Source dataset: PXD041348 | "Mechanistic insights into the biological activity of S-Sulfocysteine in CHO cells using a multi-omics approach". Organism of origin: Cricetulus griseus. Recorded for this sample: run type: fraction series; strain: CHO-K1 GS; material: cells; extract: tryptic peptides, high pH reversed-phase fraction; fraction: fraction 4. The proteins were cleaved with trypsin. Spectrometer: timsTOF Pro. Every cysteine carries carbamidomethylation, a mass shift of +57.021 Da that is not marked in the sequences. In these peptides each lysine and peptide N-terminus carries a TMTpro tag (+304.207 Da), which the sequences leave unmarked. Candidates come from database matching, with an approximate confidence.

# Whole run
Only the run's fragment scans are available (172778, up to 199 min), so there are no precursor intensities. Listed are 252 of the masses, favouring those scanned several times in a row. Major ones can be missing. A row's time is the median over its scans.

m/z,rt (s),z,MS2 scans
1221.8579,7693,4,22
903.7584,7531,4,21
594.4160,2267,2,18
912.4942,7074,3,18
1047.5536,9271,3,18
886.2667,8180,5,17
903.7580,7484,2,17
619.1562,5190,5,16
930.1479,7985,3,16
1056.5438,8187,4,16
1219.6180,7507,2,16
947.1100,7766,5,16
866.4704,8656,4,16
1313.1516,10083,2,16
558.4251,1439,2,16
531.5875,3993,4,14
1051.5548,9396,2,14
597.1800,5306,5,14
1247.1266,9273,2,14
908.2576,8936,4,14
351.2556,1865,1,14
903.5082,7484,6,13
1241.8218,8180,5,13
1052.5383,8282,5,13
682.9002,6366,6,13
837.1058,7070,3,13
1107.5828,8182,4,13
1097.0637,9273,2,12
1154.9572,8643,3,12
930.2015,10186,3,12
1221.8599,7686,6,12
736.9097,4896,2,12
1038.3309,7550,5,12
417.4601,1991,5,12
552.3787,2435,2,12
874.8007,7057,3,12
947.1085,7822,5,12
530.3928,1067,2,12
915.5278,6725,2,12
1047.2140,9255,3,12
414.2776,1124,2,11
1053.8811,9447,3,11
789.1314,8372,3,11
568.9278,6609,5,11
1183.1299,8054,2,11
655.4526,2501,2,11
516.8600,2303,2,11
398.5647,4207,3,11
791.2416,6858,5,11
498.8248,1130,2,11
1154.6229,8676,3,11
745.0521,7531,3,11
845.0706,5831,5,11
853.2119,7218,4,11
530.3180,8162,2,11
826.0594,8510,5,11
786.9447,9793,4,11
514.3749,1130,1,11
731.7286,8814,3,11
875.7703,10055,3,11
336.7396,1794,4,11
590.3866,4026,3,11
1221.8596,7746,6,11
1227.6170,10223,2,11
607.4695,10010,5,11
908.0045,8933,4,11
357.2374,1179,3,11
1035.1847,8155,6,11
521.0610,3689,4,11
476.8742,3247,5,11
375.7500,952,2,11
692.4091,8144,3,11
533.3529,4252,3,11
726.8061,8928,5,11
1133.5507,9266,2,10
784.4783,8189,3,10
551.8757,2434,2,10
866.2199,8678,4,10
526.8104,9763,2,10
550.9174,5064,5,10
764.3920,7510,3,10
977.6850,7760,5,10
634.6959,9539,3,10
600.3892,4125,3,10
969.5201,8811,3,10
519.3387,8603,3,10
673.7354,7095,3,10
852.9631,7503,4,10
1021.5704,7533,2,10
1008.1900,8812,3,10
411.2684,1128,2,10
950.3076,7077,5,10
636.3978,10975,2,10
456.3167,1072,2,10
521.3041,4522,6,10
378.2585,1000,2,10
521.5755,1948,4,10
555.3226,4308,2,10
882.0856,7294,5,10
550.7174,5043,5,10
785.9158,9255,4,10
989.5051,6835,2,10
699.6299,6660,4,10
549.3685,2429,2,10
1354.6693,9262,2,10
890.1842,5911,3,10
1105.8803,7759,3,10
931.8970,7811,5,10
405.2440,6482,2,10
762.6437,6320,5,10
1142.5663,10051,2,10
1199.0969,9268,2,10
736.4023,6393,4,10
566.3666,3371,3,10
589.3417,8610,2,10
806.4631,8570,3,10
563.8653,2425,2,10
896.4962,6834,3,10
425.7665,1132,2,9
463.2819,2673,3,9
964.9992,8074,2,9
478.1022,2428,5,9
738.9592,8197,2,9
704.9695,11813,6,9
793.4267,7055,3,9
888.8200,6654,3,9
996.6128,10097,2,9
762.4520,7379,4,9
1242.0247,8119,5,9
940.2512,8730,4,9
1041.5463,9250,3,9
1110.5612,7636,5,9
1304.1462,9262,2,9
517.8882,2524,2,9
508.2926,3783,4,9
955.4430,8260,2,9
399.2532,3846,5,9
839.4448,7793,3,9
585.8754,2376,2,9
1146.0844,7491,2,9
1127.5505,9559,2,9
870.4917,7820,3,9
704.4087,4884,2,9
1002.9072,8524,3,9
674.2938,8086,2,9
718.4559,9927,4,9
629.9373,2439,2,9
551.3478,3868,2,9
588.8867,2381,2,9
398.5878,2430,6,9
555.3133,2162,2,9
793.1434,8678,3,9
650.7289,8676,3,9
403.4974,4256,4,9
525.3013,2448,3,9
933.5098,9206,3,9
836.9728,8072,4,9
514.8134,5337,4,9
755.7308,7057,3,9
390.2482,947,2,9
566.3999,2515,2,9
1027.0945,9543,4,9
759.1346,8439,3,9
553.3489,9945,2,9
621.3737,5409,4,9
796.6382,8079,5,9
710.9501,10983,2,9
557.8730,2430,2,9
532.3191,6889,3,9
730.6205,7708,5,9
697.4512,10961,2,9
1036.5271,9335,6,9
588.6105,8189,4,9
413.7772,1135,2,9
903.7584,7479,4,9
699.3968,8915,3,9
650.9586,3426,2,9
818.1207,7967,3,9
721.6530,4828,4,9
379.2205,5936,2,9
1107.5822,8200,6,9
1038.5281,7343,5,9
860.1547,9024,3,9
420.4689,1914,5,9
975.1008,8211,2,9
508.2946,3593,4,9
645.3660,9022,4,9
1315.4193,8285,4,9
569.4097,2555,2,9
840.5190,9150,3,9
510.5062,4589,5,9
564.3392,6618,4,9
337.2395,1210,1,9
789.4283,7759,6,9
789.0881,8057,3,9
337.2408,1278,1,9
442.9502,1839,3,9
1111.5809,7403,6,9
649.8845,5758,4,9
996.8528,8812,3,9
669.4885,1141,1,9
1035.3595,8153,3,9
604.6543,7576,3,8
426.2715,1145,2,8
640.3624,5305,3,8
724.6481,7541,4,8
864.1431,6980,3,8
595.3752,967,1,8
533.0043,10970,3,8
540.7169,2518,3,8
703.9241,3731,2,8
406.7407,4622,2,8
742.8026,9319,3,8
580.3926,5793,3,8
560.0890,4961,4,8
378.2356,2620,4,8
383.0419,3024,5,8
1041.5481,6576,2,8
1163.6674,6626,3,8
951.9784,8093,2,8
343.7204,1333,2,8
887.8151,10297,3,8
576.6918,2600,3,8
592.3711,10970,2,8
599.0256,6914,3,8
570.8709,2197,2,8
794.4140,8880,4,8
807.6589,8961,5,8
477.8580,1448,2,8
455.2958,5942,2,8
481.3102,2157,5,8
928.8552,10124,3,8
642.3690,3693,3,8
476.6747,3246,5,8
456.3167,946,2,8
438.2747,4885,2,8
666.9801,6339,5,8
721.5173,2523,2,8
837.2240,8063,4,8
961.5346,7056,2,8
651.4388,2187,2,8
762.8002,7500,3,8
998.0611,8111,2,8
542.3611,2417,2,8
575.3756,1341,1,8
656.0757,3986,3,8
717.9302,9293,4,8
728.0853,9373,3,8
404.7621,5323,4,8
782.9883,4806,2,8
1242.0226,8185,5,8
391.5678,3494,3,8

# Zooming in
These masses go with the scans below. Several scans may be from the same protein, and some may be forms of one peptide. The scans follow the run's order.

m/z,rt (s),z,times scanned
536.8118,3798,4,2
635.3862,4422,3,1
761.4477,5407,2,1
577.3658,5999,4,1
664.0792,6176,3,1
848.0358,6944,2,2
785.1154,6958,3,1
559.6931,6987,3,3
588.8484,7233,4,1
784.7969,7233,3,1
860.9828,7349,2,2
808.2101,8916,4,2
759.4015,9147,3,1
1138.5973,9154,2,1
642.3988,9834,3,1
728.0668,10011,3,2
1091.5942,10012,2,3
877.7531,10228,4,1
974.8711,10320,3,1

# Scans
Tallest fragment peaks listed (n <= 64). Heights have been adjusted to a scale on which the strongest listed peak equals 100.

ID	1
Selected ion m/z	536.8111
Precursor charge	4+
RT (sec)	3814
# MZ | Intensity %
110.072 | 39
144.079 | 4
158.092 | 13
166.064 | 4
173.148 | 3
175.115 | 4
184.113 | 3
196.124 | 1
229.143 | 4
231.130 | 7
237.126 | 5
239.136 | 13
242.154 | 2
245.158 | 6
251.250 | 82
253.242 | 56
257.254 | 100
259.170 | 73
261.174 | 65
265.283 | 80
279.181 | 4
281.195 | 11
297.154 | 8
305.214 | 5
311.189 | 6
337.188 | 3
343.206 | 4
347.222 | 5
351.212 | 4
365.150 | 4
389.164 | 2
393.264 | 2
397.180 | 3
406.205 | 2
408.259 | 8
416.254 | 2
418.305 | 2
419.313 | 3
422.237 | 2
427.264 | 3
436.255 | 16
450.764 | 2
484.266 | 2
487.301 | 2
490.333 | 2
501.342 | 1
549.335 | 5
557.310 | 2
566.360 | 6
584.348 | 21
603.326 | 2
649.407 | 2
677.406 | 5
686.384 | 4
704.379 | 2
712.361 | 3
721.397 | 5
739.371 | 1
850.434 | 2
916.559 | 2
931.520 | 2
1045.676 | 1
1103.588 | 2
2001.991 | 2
Hits:
- MLQQEGKHPAQLR [99%]
From: Pyrroline-5-carboxylate reductase 3 (H671_2g6372, A0A061IHT0)
Ion assignments: 110.072 imm(H) | 158.092 y1-NH3 | 175.115 y1 | 305.214 cleaved tag | 408.259 a1 | 416.254 y3 | 436.255 b1 | 487.301 y4 | 549.335 b2 | 584.348 y5 | 649.407 a3 | 677.406 b3 | 704.379 y6-NH3 | 721.397 y6

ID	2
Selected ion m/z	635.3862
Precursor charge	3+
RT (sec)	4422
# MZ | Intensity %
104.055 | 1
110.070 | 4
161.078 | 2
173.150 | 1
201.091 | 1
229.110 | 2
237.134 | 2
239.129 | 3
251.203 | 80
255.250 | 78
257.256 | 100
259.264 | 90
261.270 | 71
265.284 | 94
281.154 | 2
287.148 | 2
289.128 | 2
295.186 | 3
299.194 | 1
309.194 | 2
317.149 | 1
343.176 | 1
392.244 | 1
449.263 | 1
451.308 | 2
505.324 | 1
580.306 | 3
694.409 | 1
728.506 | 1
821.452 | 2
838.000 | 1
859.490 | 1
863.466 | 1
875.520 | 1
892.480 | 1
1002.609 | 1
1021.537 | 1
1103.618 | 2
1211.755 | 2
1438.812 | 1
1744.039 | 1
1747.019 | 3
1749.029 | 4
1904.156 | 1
Hits:
- SGMLQAEKK [90%]
From: Nucleoprotein TPR (Tpr, A0A8C2MUJ2)
Ion assignments: 104.055 imm(M) | 392.244 b1 | 449.263 b2 | 580.306 b3 | 821.452 b5 | 892.480 b6 | 1021.537 b7 | 1211.755 y5

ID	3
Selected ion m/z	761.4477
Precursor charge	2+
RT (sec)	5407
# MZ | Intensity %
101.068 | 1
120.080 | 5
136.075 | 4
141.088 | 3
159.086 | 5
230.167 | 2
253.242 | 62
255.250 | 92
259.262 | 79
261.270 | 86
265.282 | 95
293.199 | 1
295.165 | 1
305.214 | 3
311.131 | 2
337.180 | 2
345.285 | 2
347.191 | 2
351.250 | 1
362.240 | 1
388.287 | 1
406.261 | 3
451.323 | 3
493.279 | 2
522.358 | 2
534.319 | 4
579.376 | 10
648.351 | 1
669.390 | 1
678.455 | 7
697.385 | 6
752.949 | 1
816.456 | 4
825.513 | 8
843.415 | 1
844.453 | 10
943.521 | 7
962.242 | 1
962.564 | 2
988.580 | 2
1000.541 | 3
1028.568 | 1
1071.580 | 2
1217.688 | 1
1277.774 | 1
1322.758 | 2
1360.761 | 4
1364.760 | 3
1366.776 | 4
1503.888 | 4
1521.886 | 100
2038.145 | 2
Hits:
- TQYFVGAK [90%]
From: Alpha-L-fucosidase (Fuca1, G3HMV7)
Ion assignments: 120.080 imm(F) | 136.075 imm(Y) | 305.214 cleaved tag | 406.261 b1 | 451.323 y1 | 522.358 y2 | 534.319 b2 | 579.376 y3 | 669.390 a3 | 678.455 y4 | 697.385 b3 | 816.456 a4 | 825.513 y5 | 844.453 b4 | 943.521 b5 | 988.580 y6 | 1000.541 b6 | 1071.580 b7 | 1521.886 precursor

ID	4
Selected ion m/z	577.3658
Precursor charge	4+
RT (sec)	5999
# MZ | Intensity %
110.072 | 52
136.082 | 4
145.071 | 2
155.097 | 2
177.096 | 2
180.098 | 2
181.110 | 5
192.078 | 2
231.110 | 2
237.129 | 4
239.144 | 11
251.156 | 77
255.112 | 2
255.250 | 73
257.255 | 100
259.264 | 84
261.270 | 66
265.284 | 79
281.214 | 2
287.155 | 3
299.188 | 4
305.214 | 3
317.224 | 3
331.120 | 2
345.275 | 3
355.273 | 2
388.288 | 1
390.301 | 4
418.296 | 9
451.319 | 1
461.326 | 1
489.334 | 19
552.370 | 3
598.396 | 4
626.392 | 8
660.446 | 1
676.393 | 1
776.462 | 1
Hits:
- IAHLAGVKDQLTK [90%]
From: Nucleoprotein TPR (Tpr, A0A8C2MUJ2)
Ion assignments: 110.072 imm(H) | 305.214 cleaved tag | 390.301 a1 | 418.296 b1 | 451.319 y1 | 489.334 b2 | 552.370 y2 | 598.396 a3 | 626.392 b3

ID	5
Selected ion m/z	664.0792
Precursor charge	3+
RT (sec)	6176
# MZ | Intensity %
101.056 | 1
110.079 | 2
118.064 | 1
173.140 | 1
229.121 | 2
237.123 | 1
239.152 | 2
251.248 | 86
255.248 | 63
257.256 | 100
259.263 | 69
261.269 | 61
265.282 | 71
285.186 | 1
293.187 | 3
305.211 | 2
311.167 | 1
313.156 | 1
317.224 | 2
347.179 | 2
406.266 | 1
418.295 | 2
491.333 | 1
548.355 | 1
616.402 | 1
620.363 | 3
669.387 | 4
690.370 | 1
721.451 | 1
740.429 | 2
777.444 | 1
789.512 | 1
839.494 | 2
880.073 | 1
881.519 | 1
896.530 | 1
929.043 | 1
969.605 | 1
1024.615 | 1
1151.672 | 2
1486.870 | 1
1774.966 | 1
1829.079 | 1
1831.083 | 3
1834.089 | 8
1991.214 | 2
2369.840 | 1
Hits:
- LSDKVVASMK [80%]
From: Nucleoprotein TPR (Tpr, A0A8C2MUJ2), if the peptide is right
Ion assignments: 305.211 cleaved tag | 418.295 b1 | 620.363 b3 | 669.387 y3 | 740.429 y4 | 839.494 y5

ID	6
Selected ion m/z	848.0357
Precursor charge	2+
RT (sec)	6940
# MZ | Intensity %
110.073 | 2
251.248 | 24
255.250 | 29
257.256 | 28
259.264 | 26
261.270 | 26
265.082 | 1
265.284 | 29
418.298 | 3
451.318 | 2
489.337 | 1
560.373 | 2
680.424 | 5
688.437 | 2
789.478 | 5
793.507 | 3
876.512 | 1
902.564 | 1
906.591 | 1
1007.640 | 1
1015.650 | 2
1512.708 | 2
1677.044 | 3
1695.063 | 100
Hits:
- IAAQTLLGTAK [90%]
From: Pyrroline-5-carboxylate reductase 3 (H671_2g6372, A0A061IHT0)
Ion assignments: 418.298 b1 | 451.318 y1 | 489.337 b2 | 560.373 b3 | 680.424 y4 | 688.437 b4 | 789.478 b5 | 793.507 y5 | 902.564 b6 | 906.591 y6 | 1007.640 y7 | 1015.650 b7 | 1695.063 precursor

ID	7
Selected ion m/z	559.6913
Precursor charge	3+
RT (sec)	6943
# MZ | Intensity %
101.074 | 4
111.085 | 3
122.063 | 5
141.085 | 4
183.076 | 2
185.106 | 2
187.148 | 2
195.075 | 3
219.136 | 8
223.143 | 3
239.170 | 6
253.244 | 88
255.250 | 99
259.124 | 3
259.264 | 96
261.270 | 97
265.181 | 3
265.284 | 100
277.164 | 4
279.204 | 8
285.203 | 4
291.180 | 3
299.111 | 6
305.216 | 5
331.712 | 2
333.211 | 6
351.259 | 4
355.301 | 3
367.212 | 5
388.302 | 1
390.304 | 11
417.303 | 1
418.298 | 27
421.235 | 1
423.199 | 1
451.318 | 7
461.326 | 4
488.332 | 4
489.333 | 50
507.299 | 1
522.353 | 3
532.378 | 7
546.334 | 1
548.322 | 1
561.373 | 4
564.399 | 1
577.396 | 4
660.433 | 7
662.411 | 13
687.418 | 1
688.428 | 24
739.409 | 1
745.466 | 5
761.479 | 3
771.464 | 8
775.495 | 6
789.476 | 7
Compared with scan 6, this peptide measures about 18.00 Da lighter. The peaks in common include scan 6's b1, b2, b4, b5 and y1. Shifted by that mass: scan 6's y4 to 662.411, y5 to 775.495.
Hits:
- IAAQTLLGT[Dehydrated]AK [85%]
From: Pyrroline-5-carboxylate reductase 3 (H671_2g6372, A0A061IHT0)
Ion assignments: 331.712 y4++ | 390.304 a1 | 418.298 b1 | 451.318 y1 | 489.333 b2 | 522.353 y2 | 532.378 a3 | 660.433 a4 | 662.411 y4 | 688.428 b4 | 761.479 a5 | 771.464 b5-H2O | 775.495 y5 | 789.476 b5

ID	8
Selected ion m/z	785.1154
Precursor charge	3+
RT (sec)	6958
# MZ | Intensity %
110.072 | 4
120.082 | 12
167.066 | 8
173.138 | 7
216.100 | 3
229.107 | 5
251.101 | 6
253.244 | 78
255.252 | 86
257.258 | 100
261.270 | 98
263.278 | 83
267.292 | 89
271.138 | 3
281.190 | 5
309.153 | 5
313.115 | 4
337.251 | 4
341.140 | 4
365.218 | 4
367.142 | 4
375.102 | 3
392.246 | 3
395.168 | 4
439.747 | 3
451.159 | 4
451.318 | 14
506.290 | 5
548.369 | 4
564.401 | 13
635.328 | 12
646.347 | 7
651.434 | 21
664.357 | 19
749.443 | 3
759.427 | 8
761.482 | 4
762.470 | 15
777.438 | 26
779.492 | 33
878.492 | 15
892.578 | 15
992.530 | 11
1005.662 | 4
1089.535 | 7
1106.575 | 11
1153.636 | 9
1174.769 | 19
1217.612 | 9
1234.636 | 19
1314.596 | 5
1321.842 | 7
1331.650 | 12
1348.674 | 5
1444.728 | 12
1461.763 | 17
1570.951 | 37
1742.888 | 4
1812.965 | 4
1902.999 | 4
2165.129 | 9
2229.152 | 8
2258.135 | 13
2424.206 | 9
Hits:
- SNASLTNNQNLIQSLK [99%]
From: Nucleoprotein TPR (Tpr, A0A8C2MUJ2)
Ion assignments: 392.246 b1 | 451.318 y1 | 506.290 b2 | 564.401 y2 | 646.347 b4-H2O | 651.434 y3 | 664.357 b4 | 749.443 a5 | 759.427 b5-H2O | 761.482 y4-H2O | 762.470 y4-NH3 | 777.438 b5 | 779.492 y4 | 878.492 b6 | 892.578 y5 | 992.530 b7 | 1005.662 y6 | 1106.575 b8 | 1217.612 b9-NH3 | 1234.636 b9 | 1331.650 b10-NH3 | 1348.674 b10 | 1444.728 b11-NH3 | 1461.763 b11 | 1902.999 b15

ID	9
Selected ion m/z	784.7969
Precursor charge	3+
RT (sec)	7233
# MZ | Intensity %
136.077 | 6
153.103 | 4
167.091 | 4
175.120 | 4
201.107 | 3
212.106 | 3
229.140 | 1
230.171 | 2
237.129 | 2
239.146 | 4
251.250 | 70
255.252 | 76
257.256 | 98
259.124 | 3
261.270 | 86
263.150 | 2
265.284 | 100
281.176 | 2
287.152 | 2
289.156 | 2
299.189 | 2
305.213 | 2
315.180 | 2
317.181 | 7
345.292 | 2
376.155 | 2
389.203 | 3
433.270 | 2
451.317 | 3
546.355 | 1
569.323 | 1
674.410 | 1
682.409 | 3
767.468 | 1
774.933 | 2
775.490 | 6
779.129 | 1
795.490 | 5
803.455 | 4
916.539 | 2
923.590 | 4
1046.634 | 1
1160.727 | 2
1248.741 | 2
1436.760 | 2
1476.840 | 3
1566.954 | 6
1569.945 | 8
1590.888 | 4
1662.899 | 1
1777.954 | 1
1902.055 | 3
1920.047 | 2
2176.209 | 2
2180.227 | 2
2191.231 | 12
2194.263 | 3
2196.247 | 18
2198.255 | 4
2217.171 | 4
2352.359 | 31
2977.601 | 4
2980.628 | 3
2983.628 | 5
Hits:
- QLQEIFENYKK [90%]
From: Nucleoprotein TPR (Tpr, A0A8C2MUJ2)
Ion assignments: 136.077 imm(Y) | 305.213 cleaved tag | 433.270 b1 | 451.317 y1 | 546.355 b2 | 674.410 b3 | 803.455 b4 | 916.539 b5 | 1160.727 y4 | 1902.055 b10 | 2352.359 precursor
Likely interfering peptide: WKPPMIDNPNYQGVWKPR/4 at m/z 785.44, with 175.120 y1 | 923.590 b2 | 1046.634 y6 | 1248.741 b5 | 1476.840 b7 | 1590.888 b8 | 1662.899 y11

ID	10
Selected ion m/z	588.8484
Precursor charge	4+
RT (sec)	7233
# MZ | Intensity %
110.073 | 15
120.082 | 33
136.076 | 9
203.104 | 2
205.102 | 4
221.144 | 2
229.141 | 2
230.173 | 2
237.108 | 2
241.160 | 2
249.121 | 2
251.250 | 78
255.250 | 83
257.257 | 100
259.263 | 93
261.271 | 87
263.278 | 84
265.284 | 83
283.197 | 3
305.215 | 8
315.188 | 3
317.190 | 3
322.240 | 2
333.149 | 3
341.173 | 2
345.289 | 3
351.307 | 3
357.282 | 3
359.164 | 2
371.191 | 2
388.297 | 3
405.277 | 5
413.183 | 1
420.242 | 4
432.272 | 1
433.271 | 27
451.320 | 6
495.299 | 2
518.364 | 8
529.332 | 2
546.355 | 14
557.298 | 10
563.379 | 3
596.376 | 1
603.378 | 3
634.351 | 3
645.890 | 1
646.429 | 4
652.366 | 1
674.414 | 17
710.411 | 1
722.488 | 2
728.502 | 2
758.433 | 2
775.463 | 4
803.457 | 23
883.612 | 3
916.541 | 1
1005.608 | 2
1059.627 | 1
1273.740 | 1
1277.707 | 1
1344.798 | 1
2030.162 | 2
Same neutral mass as scan 9, at another charge and at about the same time. Recurring here: scan 9's b1, b2, b3, b4, b5 and y1.
Hits:
- QLQEIFENYKK [99%]
From: Nucleoprotein TPR (Tpr, A0A8C2MUJ2)
Ion assignments: 120.082 imm(F) | 136.076 imm(Y) | 305.215 cleaved tag | 405.277 a1 | 433.271 b1 | 451.320 y1 | 518.364 a2 | 529.332 b2-NH3 | 546.355 b2 | 674.414 b3 | 710.411 y6-NH3++ | 775.463 y7++ | 803.457 b4 | 883.612 y2 | 916.541 b5

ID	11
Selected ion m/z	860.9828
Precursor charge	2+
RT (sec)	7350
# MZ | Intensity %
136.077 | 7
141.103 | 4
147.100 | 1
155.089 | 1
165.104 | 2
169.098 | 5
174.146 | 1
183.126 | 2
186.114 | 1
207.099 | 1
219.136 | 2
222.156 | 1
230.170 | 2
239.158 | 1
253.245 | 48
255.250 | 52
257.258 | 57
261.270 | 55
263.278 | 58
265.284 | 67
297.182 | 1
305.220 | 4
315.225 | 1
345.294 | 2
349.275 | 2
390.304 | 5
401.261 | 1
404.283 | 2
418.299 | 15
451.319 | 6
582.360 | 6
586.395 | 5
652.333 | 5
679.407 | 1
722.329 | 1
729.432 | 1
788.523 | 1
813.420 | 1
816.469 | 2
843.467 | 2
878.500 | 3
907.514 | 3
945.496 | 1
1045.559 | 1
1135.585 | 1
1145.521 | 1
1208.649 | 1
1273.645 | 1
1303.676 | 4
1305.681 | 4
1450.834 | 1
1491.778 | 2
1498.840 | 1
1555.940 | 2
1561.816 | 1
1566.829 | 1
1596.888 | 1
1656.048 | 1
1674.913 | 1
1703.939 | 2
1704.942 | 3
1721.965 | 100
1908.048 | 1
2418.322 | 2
Hits:
- IPAYENFMK [90%]
From: Alpha-L-fucosidase (Fuca1, G3HMV7)
Ion assignments: 136.077 imm(Y) | 390.304 a1 | 418.299 b1 | 451.319 y1 | 582.360 y2 | 586.395 b3 | 652.333 y8++ | 729.432 y3 | 843.467 y4 | 878.500 b5 | 1135.585 y6 | 1303.676 y8

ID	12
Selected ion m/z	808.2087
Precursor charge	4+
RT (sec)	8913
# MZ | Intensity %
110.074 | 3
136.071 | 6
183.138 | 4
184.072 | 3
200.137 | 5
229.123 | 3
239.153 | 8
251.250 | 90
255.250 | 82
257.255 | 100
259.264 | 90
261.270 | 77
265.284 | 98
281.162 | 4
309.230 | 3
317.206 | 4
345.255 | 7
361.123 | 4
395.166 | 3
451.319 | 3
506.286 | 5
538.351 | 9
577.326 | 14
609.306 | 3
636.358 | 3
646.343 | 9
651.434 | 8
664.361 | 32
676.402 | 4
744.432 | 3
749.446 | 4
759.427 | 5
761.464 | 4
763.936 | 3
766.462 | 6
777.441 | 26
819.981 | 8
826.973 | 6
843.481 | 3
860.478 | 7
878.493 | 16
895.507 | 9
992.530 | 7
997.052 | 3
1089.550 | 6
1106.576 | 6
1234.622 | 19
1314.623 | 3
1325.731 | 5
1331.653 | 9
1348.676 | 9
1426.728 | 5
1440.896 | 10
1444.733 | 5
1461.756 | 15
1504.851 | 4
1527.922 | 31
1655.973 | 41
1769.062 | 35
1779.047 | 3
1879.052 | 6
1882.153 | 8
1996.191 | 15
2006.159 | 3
Against scan 8, the neutral mass is about 876.48 Da heavier. The peaks in common include scan 8's b5, b6, b7, b8, b9, b10, b11 and y1. Moved by the same mass: that scan's y2 to 1440.896 (y7 here), y3 to 1527.922 (y8 here), y4 to 1655.973 (y9 here), y5 to 1769.062 (y10 here), y6 to 1882.153 (y11 here).
Hits:
- SNASLTNNQNLIQSLKEDLSK [99%]
From: Nucleoprotein TPR (Tpr, A0A8C2MUJ2)
Ion assignments: 451.319 y1 | 506.286 b2 | 538.351 y2 | 577.326 b3 | 636.358 a4 | 646.343 b4-H2O | 651.434 y3 | 664.361 b4 | 749.446 a5 | 759.427 b5-H2O | 766.462 y4 | 777.441 b5 | 819.981 y9-NH3++ | 860.478 b6-H2O | 878.493 b6 | 895.507 y5 | 992.530 b7 | 1089.550 b8-NH3 | 1106.576 b8 | 1234.622 b9 | 1331.653 b10-NH3 | 1348.676 b10 | 1440.896 y7 | 1444.733 b11-NH3 | 1461.756 b11 | 1527.922 y8 | 1655.973 y9 | 1769.062 y10 | 1882.153 y11 | 1996.191 y12

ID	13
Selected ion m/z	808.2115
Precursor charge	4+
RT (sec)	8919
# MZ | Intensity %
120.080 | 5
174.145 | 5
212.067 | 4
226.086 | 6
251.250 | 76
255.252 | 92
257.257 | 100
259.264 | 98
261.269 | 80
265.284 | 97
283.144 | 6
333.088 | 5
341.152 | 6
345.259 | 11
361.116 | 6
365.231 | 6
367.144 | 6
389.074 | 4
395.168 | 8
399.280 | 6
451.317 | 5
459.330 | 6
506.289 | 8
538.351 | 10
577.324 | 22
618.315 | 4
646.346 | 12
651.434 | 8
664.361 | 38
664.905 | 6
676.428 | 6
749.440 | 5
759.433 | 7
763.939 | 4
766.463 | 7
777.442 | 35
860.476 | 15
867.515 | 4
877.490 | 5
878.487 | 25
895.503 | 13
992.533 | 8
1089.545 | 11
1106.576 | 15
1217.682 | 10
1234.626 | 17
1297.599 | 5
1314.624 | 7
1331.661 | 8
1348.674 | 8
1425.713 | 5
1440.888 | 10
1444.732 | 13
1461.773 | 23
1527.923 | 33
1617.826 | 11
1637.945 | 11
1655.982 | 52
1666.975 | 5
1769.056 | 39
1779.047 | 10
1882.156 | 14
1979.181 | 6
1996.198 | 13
Same precursor as scan 12 and at about the same time. The peaks in common include scan 12's y4, y5, y7, y8, y9, y10, y11 and y12.
Hits:
- SNASLTNNQNLIQSLKEDLSK [99%]
From: Nucleoprotein TPR (Tpr, A0A8C2MUJ2)
Ion assignments: 451.317 y1 | 506.289 b2 | 538.351 y2 | 577.324 b3 | 646.346 b4-H2O | 651.434 y3 | 664.361 b4 | 749.440 y4-NH3 | 759.433 b5-H2O | 766.463 y4 | 777.442 b5 | 860.476 b6-H2O | 877.490 y5-H2O | 878.487 b6 | 895.503 y5 | 992.533 b7 | 1089.545 b8-NH3 | 1106.576 b8 | 1234.626 b9 | 1331.661 b10-NH3 | 1348.674 b10 | 1440.888 y7 | 1444.732 b11-NH3 | 1461.773 b11 | 1527.923 y8 | 1655.982 y9 | 1769.056 y10 | 1882.156 y11 | 1979.181 y12-NH3 | 1996.198 y12

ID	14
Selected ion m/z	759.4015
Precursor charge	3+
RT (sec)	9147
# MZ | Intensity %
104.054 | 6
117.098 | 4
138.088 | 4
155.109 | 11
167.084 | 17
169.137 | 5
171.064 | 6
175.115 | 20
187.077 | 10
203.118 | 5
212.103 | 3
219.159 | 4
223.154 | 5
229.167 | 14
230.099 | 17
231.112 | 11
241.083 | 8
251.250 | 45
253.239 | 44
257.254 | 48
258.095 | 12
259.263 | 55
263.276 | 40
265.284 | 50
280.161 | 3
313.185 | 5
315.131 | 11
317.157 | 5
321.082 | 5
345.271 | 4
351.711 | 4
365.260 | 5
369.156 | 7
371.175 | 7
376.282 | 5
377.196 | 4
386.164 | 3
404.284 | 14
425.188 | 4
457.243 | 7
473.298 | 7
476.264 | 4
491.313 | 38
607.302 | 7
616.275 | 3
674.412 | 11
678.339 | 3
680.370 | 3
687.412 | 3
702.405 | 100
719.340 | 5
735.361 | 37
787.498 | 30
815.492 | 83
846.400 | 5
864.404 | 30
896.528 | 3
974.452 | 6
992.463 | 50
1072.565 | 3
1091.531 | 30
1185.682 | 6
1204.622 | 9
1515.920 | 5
Hits:
- VSPNLPCIVQEGAMVMAR [99%]
From: Pyrroline-5-carboxylate reductase 3 (H671_2g6372, A0A061IHT0)
Ion assignments: 104.054 imm(M) | 212.103 PN internal | 315.131 QEG internal | 371.175 LPC internal | 376.282 a1 | 377.196 y3 | 386.164 QEGA internal | 404.284 b1 | 473.298 b2-H2O | 476.264 y4 | 491.313 b2 | 607.302 y5 | 674.412 a4 | 678.339 y6 | 702.405 b4 | 735.361 y7 | 787.498 a5 | 815.492 b5 | 846.400 y8-H2O | 864.404 y8 | 974.452 y9-H2O | 992.463 y9 | 1072.565 b7 | 1091.531 y10 | 1204.622 y11

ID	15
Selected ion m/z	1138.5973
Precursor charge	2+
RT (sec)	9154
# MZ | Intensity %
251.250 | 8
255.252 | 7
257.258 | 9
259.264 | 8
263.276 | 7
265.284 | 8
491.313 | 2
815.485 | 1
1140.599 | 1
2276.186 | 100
Hits:
- VSPNLPCIVQEGAMVMAR [60%]
From: Pyrroline-5-carboxylate reductase 3 (H671_2g6372, A0A061IHT0), if the peptide is right
Ion assignments: 491.313 b2 | 815.485 b5 | 2276.186 precursor

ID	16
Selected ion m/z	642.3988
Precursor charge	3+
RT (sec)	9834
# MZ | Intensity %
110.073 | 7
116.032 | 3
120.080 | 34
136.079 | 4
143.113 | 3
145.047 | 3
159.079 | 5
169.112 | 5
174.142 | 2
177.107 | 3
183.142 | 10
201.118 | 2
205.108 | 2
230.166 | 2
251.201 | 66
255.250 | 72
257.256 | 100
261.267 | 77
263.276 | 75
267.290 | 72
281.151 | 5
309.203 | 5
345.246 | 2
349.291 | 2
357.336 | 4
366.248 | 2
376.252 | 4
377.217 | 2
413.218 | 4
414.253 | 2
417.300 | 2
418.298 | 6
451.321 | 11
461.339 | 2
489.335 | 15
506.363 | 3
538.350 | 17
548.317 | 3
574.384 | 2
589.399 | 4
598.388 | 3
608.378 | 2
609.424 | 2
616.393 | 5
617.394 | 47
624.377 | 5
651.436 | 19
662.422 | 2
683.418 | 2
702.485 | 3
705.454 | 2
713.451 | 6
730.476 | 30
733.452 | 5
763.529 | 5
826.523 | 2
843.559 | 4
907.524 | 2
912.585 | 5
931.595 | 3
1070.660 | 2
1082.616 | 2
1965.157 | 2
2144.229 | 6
Hits:
- LAQILSACILSK [99%]
From: Protein-serine O-palmitoleoyltransferase porcupine (H671_xg20059, A0A061HVZ0)
Ion assignments: 418.298 b1 | 451.321 y1 | 461.339 a2 | 489.335 b2 | 538.350 y2 | 589.399 a3 | 617.394 b3 | 651.436 y3 | 702.485 a4 | 713.451 b4-NH3 | 730.476 b4 | 843.559 b5 | 907.524 y5-NH3 | 912.585 b6-H2O | 1082.616 y7

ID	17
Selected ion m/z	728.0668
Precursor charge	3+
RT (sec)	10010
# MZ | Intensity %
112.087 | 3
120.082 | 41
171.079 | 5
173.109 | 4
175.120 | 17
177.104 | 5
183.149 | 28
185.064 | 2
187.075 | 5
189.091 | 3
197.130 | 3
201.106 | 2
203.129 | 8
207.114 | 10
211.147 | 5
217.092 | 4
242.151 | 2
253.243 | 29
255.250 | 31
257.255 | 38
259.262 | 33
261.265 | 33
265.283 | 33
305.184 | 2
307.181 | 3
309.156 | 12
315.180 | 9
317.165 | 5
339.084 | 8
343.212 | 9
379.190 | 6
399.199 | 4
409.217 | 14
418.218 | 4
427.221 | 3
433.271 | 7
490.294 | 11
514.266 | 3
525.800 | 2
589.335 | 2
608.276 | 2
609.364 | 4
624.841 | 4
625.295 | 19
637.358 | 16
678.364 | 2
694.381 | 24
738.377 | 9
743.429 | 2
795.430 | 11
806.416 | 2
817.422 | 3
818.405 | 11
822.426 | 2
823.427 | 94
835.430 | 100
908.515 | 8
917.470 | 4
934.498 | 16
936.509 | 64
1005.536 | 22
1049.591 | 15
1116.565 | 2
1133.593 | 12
Hits:
- QGFGELLQAVPLTDSFR [99%]
From: DNA repair nuclease/redox regulator APEX1 (APE, Q9Z2J2)
Ion assignments: 112.087 imm(R-NH3) | 120.082 imm(F) | 175.120 y1 | 197.130 VP internal | 242.151 LQ internal | 409.217 y3 | 418.218 y7++ | 427.221 PLTD internal | 433.271 b1 | 490.294 b2 | 609.364 a3 | 625.295 y5 | 637.358 b3 | 694.381 b4 | 738.377 y6 | 795.430 a5 | 817.422 y7-H2O | 818.405 y7-NH3 | 823.427 b5 | 835.430 y7 | 908.515 a6 | 917.470 y8-NH3 | 934.498 y8 | 936.509 b6 | 1005.536 y9 | 1049.591 b7 | 1116.565 y10-NH3 | 1133.593 y10

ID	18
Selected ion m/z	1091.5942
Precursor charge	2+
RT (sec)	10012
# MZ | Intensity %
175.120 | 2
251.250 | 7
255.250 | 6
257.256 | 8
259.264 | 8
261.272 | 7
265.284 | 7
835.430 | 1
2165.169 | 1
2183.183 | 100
Hits:
- QGFGELLQAVPLTDSFR [60%]
From: DNA repair nuclease/redox regulator APEX1 (APE, Q9Z2J2), if the peptide is right
Ion assignments: 175.120 y1 | 835.430 y7

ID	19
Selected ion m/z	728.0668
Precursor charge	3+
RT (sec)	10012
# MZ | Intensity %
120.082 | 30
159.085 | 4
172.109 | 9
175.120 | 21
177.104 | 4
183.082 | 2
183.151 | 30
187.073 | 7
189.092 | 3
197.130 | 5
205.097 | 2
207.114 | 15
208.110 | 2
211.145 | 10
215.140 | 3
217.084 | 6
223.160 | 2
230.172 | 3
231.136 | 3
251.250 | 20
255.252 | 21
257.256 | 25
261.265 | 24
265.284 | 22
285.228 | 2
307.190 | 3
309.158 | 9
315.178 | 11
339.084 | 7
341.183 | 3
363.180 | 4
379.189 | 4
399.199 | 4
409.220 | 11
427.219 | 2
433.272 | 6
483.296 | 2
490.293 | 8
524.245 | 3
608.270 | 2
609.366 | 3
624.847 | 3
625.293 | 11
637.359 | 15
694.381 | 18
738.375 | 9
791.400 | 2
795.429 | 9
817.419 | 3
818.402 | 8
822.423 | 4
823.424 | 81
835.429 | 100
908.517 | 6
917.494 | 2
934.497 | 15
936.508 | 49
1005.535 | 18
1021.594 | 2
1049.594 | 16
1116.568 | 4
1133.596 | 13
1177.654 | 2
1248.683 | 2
Same precursor as scan 17 and at about the same time. Recurring here: scan 17's y1, y3, y5, y6, y7, y8, y9 and y10.
Hits:
- QGFGELLQAVPLTDSFR [99%]
From: DNA repair nuclease/redox regulator APEX1 (APE, Q9Z2J2)
Ion assignments: 120.082 imm(F) | 175.120 y1 | 187.073 GE internal | 197.130 VP internal | 205.097 GF internal | 211.145 PL internal | 215.140 LT internal | 409.220 y3 | 427.219 PLTD internal | 433.272 b1 | 490.293 b2 | 524.245 y4 | 608.270 y5-NH3 | 609.366 a3 | 625.293 y5 | 637.359 b3 | 694.381 b4 | 738.375 y6 | 795.429 a5 | 817.419 y7-H2O | 818.402 y7-NH3 | 823.424 b5 | 835.429 y7 | 908.517 a6 | 934.497 y8 | 936.508 b6 | 1005.535 y9 | 1021.594 a7 | 1049.594 b7 | 1116.568 y10-NH3 | 1133.596 y10 | 1177.654 b8 | 1248.683 b9

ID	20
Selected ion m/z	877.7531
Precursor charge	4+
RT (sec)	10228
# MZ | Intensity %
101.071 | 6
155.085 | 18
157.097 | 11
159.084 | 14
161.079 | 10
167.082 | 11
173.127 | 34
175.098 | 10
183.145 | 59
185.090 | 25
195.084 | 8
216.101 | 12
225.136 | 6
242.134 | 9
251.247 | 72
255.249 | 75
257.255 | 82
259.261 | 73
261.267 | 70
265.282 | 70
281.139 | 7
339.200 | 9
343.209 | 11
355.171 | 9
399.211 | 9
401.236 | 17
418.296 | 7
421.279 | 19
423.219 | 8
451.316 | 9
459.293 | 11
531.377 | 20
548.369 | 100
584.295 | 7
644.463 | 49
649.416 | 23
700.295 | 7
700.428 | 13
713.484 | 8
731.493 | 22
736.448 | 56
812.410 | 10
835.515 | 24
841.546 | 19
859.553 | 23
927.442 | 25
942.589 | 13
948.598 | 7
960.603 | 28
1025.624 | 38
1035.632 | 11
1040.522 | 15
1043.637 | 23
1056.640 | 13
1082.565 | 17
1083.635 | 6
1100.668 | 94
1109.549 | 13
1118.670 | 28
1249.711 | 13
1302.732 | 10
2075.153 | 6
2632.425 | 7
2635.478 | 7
Hits:
- ILLSQTTGMAIPLQASSLDDISLVSTPK [99%]
From: Nucleoprotein TPR (Tpr, A0A8C2MUJ2)
Ion assignments: 101.071 imm(Q) | 339.200 PLQ internal | 401.236 LVST internal | 418.296 b1 | 451.316 y1 | 531.377 b2 | 548.369 y2 | 644.463 b3 | 649.416 y3 | 713.484 b4-H2O | 731.493 b4 | 736.448 y4 | 835.515 y5 | 841.546 b5-H2O | 859.553 b5 | 942.589 b6-H2O | 948.598 y6 | 960.603 b6 | 1035.632 y7 | 1043.637 b7-H2O | 1118.670 b8 | 1249.711 b9 | 1302.732 b10-H2O | 2075.153 y17

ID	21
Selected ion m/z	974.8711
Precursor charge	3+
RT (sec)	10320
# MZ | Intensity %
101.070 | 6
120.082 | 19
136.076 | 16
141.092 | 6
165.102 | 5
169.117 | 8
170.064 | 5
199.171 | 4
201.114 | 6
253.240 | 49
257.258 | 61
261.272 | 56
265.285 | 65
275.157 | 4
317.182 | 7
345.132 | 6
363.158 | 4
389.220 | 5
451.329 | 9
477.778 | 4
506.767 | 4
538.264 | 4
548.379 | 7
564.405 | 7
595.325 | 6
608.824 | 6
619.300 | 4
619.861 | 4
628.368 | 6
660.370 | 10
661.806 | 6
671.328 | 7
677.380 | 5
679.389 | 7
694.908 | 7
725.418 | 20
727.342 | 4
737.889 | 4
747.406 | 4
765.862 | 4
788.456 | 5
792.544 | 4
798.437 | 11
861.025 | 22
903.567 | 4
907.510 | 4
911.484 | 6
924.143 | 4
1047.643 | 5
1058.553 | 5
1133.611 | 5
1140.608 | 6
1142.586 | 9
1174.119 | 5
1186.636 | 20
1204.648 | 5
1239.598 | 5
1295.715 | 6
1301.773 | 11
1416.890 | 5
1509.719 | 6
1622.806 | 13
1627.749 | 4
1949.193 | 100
Hits:
- DSAVYATFLYWPENGIINLK [60%]
From: Alpha-L-fucosidase (Fuca1, G3HMV7), if the peptide is right
Ion assignments: 120.082 imm(F) | 136.076 imm(Y) | 564.405 y2 | 677.380 b4 | 911.484 b6 | 1301.773 y9

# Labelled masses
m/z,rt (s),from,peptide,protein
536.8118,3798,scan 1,MLQQEGKHPAQLR,Pyrroline-5-carboxylate reductase 3 (A0A061IHT0)
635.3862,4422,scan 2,SGMLQAEKK,Tpr
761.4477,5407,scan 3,TQYFVGAK,Fuca1
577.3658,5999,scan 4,IAHLAGVKDQLTK,Tpr
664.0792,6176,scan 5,LSDKVVASMK (uncertain),"Tpr, if the peptide is right"
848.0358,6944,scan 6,IAAQTLLGTAK,Pyrroline-5-carboxylate reductase 3 (A0A061IHT0)
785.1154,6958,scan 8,SNASLTNNQNLIQSLK,Tpr
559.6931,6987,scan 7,IAAQTLLGT[Dehydrated]AK,Pyrroline-5-carboxylate reductase 3 (A0A061IHT0)
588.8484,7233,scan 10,QLQEIFENYKK,Tpr
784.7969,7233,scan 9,QLQEIFENYKK,Tpr
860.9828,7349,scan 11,IPAYENFMK,Fuca1
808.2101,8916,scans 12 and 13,SNASLTNNQNLIQSLKEDLSK,Tpr
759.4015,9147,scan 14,VSPNLPCIVQEGAMVMAR,Pyrroline-5-carboxylate reductase 3 (A0A061IHT0)
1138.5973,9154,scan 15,VSPNLPCIVQEGAMVMAR (uncertain),"Pyrroline-5-carboxylate reductase 3 (A0A061IHT0), if the peptide is right"
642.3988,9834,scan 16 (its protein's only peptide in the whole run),LAQILSACILSK,Protein-serine O-palmitoleoyltransferase porcupine (A0A061HVZ0) (rests on one peptide)
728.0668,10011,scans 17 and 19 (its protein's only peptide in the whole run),QGFGELLQAVPLTDSFR,APE (rests on one peptide)
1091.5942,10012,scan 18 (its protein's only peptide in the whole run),QGFGELLQAVPLTDSFR (uncertain),"APE, if the peptide is right (rests on one peptide)"
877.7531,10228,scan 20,ILLSQTTGMAIPLQASSLDDISLVSTPK,Tpr
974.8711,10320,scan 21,DSAVYATFLYWPENGIINLK (uncertain),"Fuca1, if the peptide is right"

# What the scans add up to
- Scans 1, 6, 7 and 14: 3 peptides of Pyrroline-5-carboxylate reductase 3 (H671_2g6372, A0A061IHT0). These scans cover residues 144-161 and 229-252 of its 295 residues. Scan 15 may belong here too.
- Scans 2, 4, 8, 9, 10, 12, 13 and 20: 6 peptides of Nucleoprotein TPR (Tpr, A0A8C2MUJ2). These scans cover residues 686-713, 744-754, 1388-1396, 1455-1475 and 1634-1646 of its 2431 residues. Scan 5 may belong here too.
- Scans 3 and 11: 2 peptides of Alpha-L-fucosidase (Fuca1, G3HMV7). These scans cover residues 82-90 and 199-206 of its 462 residues. Scan 21 may belong here too.